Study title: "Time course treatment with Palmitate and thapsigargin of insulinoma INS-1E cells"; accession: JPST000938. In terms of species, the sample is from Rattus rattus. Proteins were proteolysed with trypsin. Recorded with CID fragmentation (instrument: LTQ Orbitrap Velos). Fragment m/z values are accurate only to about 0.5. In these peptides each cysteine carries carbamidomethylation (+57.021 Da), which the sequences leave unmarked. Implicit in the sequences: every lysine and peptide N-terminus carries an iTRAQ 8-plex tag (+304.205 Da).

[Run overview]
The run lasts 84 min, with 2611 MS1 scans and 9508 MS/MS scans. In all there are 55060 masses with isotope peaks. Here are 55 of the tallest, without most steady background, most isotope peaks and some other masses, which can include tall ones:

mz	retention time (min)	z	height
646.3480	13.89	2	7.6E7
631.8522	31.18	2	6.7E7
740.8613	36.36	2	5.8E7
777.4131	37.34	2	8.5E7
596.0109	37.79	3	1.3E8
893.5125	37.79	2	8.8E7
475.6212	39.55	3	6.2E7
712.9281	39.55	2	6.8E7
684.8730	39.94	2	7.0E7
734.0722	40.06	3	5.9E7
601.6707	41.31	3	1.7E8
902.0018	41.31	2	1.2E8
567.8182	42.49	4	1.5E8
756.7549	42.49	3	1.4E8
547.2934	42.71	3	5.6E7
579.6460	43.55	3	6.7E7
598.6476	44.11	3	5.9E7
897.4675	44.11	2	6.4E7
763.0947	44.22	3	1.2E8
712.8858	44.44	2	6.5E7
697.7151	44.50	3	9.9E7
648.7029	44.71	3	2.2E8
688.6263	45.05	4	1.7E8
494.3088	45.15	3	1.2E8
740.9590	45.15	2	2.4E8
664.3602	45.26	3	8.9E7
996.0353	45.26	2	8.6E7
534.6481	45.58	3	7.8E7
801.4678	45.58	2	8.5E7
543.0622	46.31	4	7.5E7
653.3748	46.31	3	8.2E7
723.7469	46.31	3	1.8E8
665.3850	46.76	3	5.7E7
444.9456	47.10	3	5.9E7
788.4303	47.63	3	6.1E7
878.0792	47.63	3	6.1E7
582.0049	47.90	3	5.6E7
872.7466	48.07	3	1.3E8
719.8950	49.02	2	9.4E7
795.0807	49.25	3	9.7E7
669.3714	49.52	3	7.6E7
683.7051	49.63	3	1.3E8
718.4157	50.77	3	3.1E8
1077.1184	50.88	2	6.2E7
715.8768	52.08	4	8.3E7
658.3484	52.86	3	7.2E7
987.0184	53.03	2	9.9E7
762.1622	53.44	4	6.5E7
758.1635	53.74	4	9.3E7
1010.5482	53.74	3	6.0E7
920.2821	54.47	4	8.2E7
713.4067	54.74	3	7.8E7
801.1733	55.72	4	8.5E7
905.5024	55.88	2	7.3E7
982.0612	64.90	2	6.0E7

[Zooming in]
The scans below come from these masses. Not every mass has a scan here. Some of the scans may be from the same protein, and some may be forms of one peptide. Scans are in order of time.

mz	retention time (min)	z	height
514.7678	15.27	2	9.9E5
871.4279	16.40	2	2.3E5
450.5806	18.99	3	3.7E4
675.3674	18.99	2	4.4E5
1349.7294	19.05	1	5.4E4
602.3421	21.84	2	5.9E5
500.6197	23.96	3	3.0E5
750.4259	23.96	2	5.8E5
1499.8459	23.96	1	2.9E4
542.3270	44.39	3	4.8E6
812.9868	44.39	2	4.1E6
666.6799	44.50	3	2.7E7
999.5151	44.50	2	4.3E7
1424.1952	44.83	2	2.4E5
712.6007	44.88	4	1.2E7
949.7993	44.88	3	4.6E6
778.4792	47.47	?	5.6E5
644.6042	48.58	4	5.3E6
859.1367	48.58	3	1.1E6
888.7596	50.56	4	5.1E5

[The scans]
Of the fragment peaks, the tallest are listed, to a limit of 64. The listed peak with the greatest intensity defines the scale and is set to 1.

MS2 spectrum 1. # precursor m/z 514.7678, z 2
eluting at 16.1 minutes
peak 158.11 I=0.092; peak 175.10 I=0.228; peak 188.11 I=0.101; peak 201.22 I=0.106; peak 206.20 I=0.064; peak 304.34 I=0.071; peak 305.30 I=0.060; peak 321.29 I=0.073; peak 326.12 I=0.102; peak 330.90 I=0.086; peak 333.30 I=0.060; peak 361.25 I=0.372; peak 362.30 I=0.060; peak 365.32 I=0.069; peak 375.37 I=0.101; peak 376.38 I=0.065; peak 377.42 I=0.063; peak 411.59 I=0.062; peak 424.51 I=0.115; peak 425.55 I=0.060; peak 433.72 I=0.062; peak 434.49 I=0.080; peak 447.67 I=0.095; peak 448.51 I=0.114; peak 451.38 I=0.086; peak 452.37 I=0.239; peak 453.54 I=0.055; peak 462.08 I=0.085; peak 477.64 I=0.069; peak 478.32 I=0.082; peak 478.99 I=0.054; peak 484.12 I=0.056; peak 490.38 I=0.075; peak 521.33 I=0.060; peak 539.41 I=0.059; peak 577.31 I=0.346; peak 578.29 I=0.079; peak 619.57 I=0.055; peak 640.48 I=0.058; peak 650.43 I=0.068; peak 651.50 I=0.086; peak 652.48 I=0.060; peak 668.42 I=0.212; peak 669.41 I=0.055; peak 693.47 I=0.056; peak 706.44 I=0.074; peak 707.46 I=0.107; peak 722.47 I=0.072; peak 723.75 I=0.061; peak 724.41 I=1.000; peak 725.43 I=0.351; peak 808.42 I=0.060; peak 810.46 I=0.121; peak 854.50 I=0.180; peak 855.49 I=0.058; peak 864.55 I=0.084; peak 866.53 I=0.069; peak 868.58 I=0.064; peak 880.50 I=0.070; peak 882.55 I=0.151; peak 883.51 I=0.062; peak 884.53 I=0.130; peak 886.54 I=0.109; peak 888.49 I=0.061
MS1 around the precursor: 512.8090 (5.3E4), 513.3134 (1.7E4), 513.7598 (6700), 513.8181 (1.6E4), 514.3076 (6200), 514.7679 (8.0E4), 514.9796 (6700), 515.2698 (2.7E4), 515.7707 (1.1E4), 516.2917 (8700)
Identified fragments: none made
Ranking: not identified

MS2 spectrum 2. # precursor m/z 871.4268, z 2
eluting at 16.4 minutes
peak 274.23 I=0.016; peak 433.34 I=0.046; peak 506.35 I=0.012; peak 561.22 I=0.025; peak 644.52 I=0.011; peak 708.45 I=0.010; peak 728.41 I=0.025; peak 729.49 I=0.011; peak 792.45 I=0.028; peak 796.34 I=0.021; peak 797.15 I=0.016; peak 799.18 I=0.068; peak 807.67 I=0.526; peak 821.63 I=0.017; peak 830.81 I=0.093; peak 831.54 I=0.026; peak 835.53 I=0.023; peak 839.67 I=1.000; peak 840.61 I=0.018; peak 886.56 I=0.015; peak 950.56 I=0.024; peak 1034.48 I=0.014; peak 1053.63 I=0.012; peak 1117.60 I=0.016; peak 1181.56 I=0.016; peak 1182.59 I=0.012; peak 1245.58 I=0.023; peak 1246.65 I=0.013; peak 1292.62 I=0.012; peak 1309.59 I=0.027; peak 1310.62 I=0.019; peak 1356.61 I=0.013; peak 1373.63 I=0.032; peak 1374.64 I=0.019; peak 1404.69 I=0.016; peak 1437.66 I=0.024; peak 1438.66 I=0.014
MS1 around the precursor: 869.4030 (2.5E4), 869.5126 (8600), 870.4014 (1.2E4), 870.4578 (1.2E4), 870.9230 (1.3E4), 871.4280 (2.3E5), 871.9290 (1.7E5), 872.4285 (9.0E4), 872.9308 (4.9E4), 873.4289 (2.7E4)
Identified fragments:
274.23	y(2)
433.34	b(1)
561.22	b(2)
708.45	b(3)
792.45	y(6)
950.56	b(5)
1309.59	y(10)
1310.62	y(10) iso1
Ranking:
1. QQM[+15.9949]LENQM[+15.9949]EVR	0.90

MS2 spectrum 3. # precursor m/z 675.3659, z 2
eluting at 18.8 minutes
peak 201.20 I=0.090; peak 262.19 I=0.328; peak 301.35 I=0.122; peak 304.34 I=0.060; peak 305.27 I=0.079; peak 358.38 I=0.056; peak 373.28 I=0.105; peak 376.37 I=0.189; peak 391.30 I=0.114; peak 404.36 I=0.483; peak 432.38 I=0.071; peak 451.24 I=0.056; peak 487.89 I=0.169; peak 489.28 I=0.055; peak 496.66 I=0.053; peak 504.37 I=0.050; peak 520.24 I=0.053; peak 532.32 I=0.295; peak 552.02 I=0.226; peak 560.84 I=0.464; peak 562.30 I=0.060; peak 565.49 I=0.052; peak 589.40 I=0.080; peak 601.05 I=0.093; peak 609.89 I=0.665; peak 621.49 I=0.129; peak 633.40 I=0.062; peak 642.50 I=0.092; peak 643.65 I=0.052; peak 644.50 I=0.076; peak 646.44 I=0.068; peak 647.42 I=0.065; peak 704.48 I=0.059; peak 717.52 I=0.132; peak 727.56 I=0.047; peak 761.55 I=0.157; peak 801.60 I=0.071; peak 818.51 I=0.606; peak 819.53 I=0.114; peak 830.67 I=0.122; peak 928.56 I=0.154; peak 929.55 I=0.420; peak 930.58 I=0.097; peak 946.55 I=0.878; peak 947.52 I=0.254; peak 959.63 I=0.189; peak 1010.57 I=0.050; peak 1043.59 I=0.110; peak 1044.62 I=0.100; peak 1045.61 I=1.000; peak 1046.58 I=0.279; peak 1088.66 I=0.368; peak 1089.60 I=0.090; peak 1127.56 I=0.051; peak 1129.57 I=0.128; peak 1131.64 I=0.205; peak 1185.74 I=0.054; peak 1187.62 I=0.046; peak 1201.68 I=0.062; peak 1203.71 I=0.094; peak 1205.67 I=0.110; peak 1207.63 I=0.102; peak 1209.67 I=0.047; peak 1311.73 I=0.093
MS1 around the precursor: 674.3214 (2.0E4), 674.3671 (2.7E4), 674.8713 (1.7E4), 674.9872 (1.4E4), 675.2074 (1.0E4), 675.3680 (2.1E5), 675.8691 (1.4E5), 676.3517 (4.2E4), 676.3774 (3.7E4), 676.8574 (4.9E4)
Identified fragments:
262.19	y(2)
373.28	y(3)-H2O
376.37	a(1)
391.30	y(3)
404.36	b(1)
504.37	a(2)
520.24	y(4)
532.32	b(2)
589.40	b(3)
633.40	y(5)
646.44	b(4)
704.48	y(6)
717.52	b(5)
761.55	y(7)
801.60	y(8)-NH3
818.51	y(8)
819.53	y(8) iso1
830.67	b(6)
928.56	y(9)-H2O
929.55	y(9)-NH3
930.58	y(9)-NH3 iso1
946.55	y(9)
947.52	y(9) iso1
959.63	b(7)
1088.66	b(8)
1089.60	b(8) iso1
Ranking:
1. VQGGALEESR	0.99

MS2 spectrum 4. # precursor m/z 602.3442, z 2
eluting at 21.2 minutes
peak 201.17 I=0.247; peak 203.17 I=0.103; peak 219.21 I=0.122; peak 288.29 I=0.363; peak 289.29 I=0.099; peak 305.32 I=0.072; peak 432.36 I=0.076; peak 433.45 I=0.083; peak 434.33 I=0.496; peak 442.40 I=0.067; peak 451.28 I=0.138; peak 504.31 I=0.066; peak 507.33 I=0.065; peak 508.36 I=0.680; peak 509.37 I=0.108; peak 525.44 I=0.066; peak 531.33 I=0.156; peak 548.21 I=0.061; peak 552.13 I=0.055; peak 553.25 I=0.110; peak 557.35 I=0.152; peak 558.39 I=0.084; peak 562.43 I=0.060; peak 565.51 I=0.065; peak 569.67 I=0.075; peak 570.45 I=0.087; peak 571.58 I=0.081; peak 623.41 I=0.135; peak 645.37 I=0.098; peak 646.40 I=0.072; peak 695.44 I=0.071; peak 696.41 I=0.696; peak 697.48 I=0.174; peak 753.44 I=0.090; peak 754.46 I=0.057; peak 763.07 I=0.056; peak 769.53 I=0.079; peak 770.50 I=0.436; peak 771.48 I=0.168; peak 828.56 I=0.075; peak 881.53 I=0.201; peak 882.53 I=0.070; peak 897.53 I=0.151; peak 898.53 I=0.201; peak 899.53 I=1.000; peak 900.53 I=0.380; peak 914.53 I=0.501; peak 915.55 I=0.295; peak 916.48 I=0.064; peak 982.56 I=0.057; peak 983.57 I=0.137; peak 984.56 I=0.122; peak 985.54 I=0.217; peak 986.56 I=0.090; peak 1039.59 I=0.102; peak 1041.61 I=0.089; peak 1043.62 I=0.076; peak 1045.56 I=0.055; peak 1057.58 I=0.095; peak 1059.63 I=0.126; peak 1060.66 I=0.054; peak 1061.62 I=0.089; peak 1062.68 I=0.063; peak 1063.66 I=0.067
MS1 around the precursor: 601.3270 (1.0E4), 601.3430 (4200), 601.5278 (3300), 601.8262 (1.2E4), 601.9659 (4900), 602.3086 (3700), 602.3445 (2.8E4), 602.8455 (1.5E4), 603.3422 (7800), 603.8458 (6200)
Identified fragments: none made
Ranking: no peptide assigned

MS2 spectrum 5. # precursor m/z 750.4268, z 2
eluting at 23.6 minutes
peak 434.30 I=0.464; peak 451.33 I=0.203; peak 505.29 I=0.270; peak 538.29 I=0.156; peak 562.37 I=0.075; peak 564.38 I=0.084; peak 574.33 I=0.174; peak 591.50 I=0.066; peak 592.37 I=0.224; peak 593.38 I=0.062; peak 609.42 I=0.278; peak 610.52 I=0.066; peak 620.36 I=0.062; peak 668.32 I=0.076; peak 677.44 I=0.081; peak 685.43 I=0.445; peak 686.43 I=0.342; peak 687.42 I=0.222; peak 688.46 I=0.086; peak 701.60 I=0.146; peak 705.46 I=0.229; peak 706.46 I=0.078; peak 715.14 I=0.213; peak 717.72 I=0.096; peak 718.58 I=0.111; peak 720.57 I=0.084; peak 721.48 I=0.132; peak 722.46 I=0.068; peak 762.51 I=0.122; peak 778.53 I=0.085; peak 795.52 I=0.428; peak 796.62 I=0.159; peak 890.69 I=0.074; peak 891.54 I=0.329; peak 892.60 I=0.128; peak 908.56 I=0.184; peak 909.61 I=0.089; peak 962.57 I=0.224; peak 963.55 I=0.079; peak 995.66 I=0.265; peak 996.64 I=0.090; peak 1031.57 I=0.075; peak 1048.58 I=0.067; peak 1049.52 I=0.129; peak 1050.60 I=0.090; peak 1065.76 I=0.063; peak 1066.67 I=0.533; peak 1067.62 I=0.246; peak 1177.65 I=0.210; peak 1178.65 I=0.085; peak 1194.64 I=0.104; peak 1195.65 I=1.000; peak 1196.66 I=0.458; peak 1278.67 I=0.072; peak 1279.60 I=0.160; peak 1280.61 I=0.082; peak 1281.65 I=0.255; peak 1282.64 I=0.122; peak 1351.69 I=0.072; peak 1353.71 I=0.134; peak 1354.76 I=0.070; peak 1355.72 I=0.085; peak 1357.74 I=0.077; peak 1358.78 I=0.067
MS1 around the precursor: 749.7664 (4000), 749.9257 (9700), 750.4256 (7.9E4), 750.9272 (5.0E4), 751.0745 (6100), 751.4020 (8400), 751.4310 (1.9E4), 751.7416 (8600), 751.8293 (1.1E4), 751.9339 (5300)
Identified fragments:
434.30	b(1)
451.33	y(1)
505.29	b(2)
538.29	y(2)
564.38	a(3)
574.33	b(3)-H2O
591.50	y(3)-H2O
592.37	b(3)
593.38	b(3) iso1
609.42	y(3)
610.52	y(3) iso1
677.44	a(4)
705.46	b(4)
706.46	b(4) iso1
721.48	y(4)-NH3
722.46	y(4)-NH3 iso1
762.51	b(5)
795.52	y(5)
796.62	y(5) iso1
890.69	y(6)-H2O
891.54	b(6)
892.60	b(6) iso1
908.56	y(6)
909.61	y(6) iso1
962.57	b(7)
963.55	b(7) iso1
995.66	y(7)
996.64	y(7) iso1
1031.57	b(8)-H2O
1048.58	y(8)-H2O
1049.52	b(8)
1050.60	b(8) iso1
1066.67	y(8)
1067.62	y(8) iso1
Ranking:
1. EASLGEASK	0.99

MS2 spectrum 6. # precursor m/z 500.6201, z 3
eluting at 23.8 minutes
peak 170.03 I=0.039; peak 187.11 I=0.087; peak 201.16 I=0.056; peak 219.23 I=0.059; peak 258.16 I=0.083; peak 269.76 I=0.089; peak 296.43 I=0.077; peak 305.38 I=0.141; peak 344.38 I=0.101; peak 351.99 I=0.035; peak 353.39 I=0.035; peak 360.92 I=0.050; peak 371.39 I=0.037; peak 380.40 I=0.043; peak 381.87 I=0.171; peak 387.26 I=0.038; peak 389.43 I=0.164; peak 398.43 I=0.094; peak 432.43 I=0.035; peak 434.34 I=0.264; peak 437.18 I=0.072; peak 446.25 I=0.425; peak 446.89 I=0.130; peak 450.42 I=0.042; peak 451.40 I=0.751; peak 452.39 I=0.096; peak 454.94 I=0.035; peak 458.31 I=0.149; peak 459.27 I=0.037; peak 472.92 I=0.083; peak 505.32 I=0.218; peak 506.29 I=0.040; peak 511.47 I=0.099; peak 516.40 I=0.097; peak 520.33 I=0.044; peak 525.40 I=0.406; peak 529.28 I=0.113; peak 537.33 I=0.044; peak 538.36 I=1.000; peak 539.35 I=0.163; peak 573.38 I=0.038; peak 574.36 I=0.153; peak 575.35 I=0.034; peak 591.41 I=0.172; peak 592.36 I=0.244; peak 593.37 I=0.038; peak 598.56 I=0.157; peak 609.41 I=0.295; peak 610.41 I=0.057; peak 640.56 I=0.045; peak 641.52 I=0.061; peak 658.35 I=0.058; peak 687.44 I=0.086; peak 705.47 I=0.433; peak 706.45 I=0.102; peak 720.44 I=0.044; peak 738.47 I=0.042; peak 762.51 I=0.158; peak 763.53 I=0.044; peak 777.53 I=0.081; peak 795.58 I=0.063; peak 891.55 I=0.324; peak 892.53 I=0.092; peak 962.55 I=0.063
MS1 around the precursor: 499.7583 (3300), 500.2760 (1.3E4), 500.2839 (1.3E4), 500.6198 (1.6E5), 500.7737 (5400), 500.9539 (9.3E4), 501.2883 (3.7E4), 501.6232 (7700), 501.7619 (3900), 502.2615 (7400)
The same neutral mass as scan 5, at another charge and at about the same time. Recurring here: that scan's b(4), b(5), b(6), b(7), y(1), y(2), y(3) and y(5).
Identified fragments:
269.76	y(2)++
305.38	y(3)++
344.38	b(4)-H2O++
353.39	b(4)++
381.87	b(5)++
389.43	y(5)-H2O++
398.43	y(5)++
434.34	b(1)
446.25	b(6)++
451.40	y(1)
452.39	y(1) iso1
454.94	y(6)++
472.92	b(7)-H2O++
505.32	b(2)
506.29	b(2) iso1
516.40	b(8)-H2O++
520.33	y(2)-H2O
525.40	b(8)++
538.36	y(2)
539.35	y(2) iso1
574.36	b(3)-H2O
575.35	b(3)-H2O iso1
591.41	y(3)-H2O
592.36	b(3)
593.37	b(3) iso1
609.41	y(3)
610.41	y(3) iso1
687.44	b(4)-H2O
705.47	b(4)
706.45	b(4) iso1
720.44	y(4)-H2O
738.47	y(4)
762.51	b(5)
763.53	b(5) iso1
777.53	y(5)-H2O
795.58	y(5)
891.55	b(6)
892.53	b(6) iso1
962.55	b(7)
Ranking:
1. EASLGEASK	0.99

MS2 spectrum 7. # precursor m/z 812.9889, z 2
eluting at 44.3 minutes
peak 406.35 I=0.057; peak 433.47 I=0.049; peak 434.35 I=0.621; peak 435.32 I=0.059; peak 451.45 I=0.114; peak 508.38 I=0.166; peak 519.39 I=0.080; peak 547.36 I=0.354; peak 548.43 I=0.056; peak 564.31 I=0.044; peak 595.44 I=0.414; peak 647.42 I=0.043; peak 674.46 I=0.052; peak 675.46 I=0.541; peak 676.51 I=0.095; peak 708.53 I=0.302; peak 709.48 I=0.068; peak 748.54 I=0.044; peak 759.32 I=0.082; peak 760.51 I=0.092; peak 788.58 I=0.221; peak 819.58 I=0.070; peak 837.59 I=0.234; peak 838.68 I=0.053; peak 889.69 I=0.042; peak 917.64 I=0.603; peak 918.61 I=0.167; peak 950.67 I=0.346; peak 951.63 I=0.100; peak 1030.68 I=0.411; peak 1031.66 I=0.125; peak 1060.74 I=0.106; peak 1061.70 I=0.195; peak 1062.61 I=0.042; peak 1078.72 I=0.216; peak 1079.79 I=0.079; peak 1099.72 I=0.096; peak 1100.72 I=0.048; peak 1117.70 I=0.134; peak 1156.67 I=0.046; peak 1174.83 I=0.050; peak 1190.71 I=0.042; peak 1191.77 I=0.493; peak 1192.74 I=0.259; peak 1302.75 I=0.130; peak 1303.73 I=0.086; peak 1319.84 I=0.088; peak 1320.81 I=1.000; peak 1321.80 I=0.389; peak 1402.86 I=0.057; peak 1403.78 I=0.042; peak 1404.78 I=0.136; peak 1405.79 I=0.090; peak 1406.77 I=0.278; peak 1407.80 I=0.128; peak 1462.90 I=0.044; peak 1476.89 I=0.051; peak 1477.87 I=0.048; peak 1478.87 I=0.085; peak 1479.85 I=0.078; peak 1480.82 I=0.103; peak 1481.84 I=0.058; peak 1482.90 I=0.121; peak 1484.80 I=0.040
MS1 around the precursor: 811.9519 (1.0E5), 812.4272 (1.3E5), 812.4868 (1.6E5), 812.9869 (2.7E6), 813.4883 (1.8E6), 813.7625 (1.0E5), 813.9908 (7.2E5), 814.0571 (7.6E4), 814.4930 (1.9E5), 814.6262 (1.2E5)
Identified fragments:
406.35	a(1)
433.47	y(1)-H2O
434.35	b(1)
435.32	b(1) iso1
451.45	y(1)
508.38	y(2)
519.39	a(2)
547.36	b(2)
548.43	b(2) iso1
595.44	y(3)
647.42	a(3)
675.46	b(3)
676.51	b(3) iso1
708.53	y(4)
709.48	y(4) iso1
760.51	a(4)
788.58	b(4)
819.58	y(5)-H2O
837.59	y(5)
838.68	y(5) iso1
889.69	a(5)
917.64	b(5)
918.61	b(5) iso1
950.67	y(6)
951.63	y(6) iso1
1030.68	b(6)
1031.66	b(6) iso1
1060.74	y(7)-H2O
1061.70	y(7)-NH3
1062.61	y(7)-NH3 iso1
1078.72	y(7)
1079.79	y(7) iso1
1099.72	b(7)-H2O
1117.70	b(7)
1156.67	b(8)-H2O
1191.77	y(8)
1192.74	y(8) iso1
Ranking:
1. EIQLEISGK	0.99

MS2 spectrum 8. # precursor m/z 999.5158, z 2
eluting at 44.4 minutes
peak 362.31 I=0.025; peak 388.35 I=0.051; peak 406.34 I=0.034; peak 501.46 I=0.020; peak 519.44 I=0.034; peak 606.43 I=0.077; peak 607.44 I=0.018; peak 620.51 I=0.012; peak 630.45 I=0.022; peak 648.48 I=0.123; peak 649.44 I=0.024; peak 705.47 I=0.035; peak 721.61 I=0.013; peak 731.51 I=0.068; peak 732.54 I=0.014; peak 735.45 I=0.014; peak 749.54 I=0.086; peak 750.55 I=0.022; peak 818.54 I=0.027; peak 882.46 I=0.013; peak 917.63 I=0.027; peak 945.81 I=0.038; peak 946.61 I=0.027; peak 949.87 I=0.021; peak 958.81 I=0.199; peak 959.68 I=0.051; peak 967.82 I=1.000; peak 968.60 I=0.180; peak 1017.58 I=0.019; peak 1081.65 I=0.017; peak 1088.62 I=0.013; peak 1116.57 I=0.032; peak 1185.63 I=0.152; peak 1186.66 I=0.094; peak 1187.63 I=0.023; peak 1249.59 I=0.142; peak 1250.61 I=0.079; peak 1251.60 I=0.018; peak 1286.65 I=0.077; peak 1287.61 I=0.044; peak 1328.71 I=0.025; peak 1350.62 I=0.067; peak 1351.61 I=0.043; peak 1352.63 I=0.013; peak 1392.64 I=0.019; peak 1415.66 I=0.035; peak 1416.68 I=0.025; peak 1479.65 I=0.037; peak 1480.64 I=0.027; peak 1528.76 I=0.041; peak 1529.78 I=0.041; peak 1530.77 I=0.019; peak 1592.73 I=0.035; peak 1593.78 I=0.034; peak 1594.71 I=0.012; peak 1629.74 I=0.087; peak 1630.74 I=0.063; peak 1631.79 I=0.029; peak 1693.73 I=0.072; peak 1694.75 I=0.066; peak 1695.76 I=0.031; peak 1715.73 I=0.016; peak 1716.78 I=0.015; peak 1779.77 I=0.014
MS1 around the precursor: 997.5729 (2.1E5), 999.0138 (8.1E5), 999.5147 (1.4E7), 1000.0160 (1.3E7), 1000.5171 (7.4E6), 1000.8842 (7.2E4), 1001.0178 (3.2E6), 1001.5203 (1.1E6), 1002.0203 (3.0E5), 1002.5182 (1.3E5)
Identified fragments:
406.34	b(1)
519.44	b(2)
606.43	y(5)
607.44	y(5) iso1
630.45	b(3)-H2O
648.48	b(3)
649.44	b(3) iso1
731.51	b(4)-H2O
732.54	b(4)-H2O iso1
735.45	y(6)
749.54	b(4)
750.55	b(4) iso1
818.54	a(5)
917.63	b(6)
1116.57	b(8)
1249.59	y(11)
1250.61	y(11) iso1
1350.62	y(12)
1351.61	y(12) iso1
1392.64	b(10)
1479.65	y(13)
1480.64	y(13) iso1
1592.73	y(14)
1593.78	y(14) iso1
Ranking:
1. TLETPAAQM[+15.9949]EGFLNR	0.99

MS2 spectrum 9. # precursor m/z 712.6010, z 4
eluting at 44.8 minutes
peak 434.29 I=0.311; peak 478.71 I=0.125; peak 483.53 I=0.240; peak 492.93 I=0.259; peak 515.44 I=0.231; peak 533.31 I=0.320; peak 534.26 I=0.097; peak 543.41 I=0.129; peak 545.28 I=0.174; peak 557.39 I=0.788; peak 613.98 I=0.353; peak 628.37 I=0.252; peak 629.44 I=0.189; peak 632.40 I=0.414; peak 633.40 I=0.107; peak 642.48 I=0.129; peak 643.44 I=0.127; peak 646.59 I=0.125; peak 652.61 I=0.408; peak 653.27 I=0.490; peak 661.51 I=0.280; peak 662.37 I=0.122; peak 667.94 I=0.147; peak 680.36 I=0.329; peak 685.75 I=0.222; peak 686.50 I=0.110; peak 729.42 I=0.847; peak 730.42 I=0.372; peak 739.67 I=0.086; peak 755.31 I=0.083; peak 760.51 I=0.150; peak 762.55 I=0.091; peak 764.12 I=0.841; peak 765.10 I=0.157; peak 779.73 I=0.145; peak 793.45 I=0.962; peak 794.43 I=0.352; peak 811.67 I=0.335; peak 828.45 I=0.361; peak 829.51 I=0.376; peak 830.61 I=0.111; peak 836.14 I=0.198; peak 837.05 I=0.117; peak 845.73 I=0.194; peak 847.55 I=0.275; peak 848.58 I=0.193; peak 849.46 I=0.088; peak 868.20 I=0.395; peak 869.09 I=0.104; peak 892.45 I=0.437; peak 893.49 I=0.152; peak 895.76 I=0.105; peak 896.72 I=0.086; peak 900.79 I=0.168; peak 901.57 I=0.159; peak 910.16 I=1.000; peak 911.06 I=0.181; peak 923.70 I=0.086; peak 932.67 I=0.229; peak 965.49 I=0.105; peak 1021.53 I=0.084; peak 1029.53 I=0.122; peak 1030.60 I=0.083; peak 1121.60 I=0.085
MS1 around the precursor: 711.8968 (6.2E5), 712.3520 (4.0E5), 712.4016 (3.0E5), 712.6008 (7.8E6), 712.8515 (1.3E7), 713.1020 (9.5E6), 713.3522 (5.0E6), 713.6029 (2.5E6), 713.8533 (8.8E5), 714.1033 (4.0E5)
Identified fragments:
434.29	b(1)
492.93	b(7)++
533.31	b(2)
534.26	b(2) iso1
545.28	y(4)
557.39	b(8)++
613.98	b(9)++
632.40	b(3)
633.40	b(3) iso1
642.48	b(10)++
661.51	y(10)++
760.51	b(5)
764.12	b(12)++
793.45	y(6)
794.43	y(6) iso1
811.67	y(13)++
829.51	b(6)-H2O
830.61	b(6)-H2O iso1
845.73	b(13)++
847.55	b(6)
848.58	b(6) iso1
868.20	y(14)++
892.45	y(7)
893.49	y(7) iso1
910.16	b(14)++
932.67	y(15)++
1029.53	y(8)
1030.60	y(8) iso1
Ranking:
1. EVVAGSHELGQDYEHVTM[+15.9949]LQER	0.99

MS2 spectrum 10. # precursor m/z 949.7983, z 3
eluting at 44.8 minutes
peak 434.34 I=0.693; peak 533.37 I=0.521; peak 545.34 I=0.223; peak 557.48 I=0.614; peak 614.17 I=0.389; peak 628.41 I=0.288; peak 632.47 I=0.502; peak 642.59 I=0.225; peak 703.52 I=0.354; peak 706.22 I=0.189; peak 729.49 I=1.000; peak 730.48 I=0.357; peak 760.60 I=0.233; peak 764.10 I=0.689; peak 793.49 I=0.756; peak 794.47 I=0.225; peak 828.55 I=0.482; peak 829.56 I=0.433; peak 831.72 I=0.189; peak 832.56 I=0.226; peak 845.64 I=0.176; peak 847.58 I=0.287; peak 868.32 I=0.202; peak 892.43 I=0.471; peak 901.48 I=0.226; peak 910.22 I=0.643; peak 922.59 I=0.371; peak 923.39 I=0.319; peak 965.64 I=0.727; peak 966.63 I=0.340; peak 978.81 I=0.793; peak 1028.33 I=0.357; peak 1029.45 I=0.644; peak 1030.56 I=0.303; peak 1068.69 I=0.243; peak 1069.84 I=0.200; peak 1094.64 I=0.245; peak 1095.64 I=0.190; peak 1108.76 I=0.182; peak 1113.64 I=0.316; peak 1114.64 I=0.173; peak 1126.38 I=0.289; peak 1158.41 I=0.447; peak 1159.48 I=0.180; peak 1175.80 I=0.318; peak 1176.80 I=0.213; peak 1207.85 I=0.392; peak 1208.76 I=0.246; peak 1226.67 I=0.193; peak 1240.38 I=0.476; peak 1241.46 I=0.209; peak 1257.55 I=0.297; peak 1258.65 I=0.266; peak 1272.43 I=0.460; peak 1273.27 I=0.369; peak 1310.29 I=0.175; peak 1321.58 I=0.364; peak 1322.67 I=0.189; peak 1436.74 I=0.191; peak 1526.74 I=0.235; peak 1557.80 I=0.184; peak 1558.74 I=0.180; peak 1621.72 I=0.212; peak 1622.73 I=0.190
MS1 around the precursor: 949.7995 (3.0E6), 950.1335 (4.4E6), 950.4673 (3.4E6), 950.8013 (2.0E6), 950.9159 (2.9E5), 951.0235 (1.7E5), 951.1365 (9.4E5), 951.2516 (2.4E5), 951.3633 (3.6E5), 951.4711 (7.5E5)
The same neutral mass as scan 9, in a different charge state and at about the same time. The peaks in common include scan 9's b(12)++, b(13)++, b(14)++, y(4), y(6), y(7), y(8) and y(14)++.
Identified fragments:
434.34	b(1)
533.37	b(2)
545.34	y(4)
557.48	b(8)++
614.17	b(9)++
632.47	b(3)
642.59	b(10)++
703.52	b(4)
706.22	b(11)++
760.60	b(5)
764.10	b(12)++
793.49	y(6)
794.47	y(6) iso1
845.64	b(13)++
847.58	b(6)
868.32	y(14)++
892.43	y(7)
910.22	b(14)++
978.81	b(15)++
1028.33	b(16)++
1029.45	y(8)
1030.56	y(8) iso1
1108.76	y(19)++
1113.64	b(8)
1114.64	b(8) iso1
1158.41	y(9) or y(20)++
1207.85	y(21)++
1226.67	b(9)
1272.43	b(20)++
1321.58	y(10)
1322.67	y(10) iso1
1436.74	y(11)
1526.74	b(12)
1621.72	y(13)
1622.73	y(13) iso1
Ranking:
1. EVVAGSHELGQDYEHVTM[+15.9949]LQER	0.99

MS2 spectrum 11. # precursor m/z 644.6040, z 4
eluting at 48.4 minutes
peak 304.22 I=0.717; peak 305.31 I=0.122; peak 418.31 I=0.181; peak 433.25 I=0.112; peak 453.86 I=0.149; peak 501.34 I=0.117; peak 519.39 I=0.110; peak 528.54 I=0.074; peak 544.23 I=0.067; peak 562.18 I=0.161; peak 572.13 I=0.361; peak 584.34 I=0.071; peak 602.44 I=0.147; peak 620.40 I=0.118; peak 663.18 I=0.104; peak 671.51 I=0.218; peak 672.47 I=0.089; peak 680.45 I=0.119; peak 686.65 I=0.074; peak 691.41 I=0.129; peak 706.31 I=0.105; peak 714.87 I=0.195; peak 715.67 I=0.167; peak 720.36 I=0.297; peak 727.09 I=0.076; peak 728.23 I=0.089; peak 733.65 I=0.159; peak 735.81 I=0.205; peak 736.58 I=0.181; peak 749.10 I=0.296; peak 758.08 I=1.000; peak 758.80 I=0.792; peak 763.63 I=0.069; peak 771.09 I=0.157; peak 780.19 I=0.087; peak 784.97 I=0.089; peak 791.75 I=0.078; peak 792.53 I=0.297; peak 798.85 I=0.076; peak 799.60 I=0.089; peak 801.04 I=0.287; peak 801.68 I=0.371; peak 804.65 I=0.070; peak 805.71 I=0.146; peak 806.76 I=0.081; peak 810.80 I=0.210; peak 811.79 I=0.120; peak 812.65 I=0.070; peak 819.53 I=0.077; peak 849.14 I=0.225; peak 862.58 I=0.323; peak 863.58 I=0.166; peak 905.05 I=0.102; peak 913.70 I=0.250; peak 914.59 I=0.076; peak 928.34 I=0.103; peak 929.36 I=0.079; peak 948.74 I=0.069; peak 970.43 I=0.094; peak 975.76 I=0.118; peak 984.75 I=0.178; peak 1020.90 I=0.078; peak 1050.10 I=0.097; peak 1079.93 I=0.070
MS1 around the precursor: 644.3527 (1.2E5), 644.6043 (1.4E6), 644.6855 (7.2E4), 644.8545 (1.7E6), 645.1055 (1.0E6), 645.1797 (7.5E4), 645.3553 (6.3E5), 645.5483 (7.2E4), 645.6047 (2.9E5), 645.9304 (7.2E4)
Identified fragments:
304.22	y(2)
418.31	b(1)
433.25	y(3)
519.39	b(2)
544.23	y(4)-H2O
562.18	y(4)
572.13	y(13)+++
602.44	b(3)-H2O
620.40	b(3)
686.65	y(16)+++
691.41	y(5)
720.36	y(17)+++
733.65	b(4)
758.08	b(16)+++
801.04	y(12)++
819.53	y(6)
862.58	b(5)
863.58	b(5) iso1
975.76	b(6)
1079.93	y(17)++
Ranking:
1. LTTLELLEVRRQQEEEER	0.99

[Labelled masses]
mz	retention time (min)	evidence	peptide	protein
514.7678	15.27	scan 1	unlabelled	-
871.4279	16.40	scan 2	QQM[+15.9949]LENQM[+15.9949]EVR	Sptbn1
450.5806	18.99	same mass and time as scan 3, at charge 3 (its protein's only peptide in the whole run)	VQGGALEESR	Cct7 (rests on one peptide)
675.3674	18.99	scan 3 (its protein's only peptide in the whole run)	VQGGALEESR	Cct7 (rests on one peptide)
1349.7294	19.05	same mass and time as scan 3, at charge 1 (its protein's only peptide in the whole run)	VQGGALEESR	Cct7 (rests on one peptide)
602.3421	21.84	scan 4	unlabelled	-
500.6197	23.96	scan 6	EASLGEASK	Sptbn1
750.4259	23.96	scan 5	EASLGEASK	Sptbn1
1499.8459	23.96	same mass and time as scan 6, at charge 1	EASLGEASK	Sptbn1
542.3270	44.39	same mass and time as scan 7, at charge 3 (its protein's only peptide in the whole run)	EIQLEISGK	Noc2l (rests on one peptide)
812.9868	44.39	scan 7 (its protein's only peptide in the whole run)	EIQLEISGK	Noc2l (rests on one peptide)
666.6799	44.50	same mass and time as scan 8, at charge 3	TLETPAAQM[+15.9949]EGFLNR	Sptbn1
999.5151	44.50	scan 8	TLETPAAQM[+15.9949]EGFLNR	Sptbn1
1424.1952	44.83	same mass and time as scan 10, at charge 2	EVVAGSHELGQDYEHVTM[+15.9949]LQER	Sptbn1
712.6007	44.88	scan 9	EVVAGSHELGQDYEHVTM[+15.9949]LQER	Sptbn1
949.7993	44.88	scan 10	EVVAGSHELGQDYEHVTM[+15.9949]LQER	Sptbn1
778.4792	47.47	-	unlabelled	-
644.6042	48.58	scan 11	LTTLELLEVRRQQEEEER	Sptbn1
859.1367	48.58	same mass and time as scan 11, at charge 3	LTTLELLEVRRQQEEEER	Sptbn1
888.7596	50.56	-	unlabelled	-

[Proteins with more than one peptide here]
- Scans 2, 5, 6, 8, 9, 10 and 11: 5 peptides of Spectrin beta chain (Sptbn1, A6JQC5, Rattus norvegicus). These scans cover residues 1055-1063, 1422-1432, 1718-1739, 2079-2096 and 2191-2205 of its 2363 residues.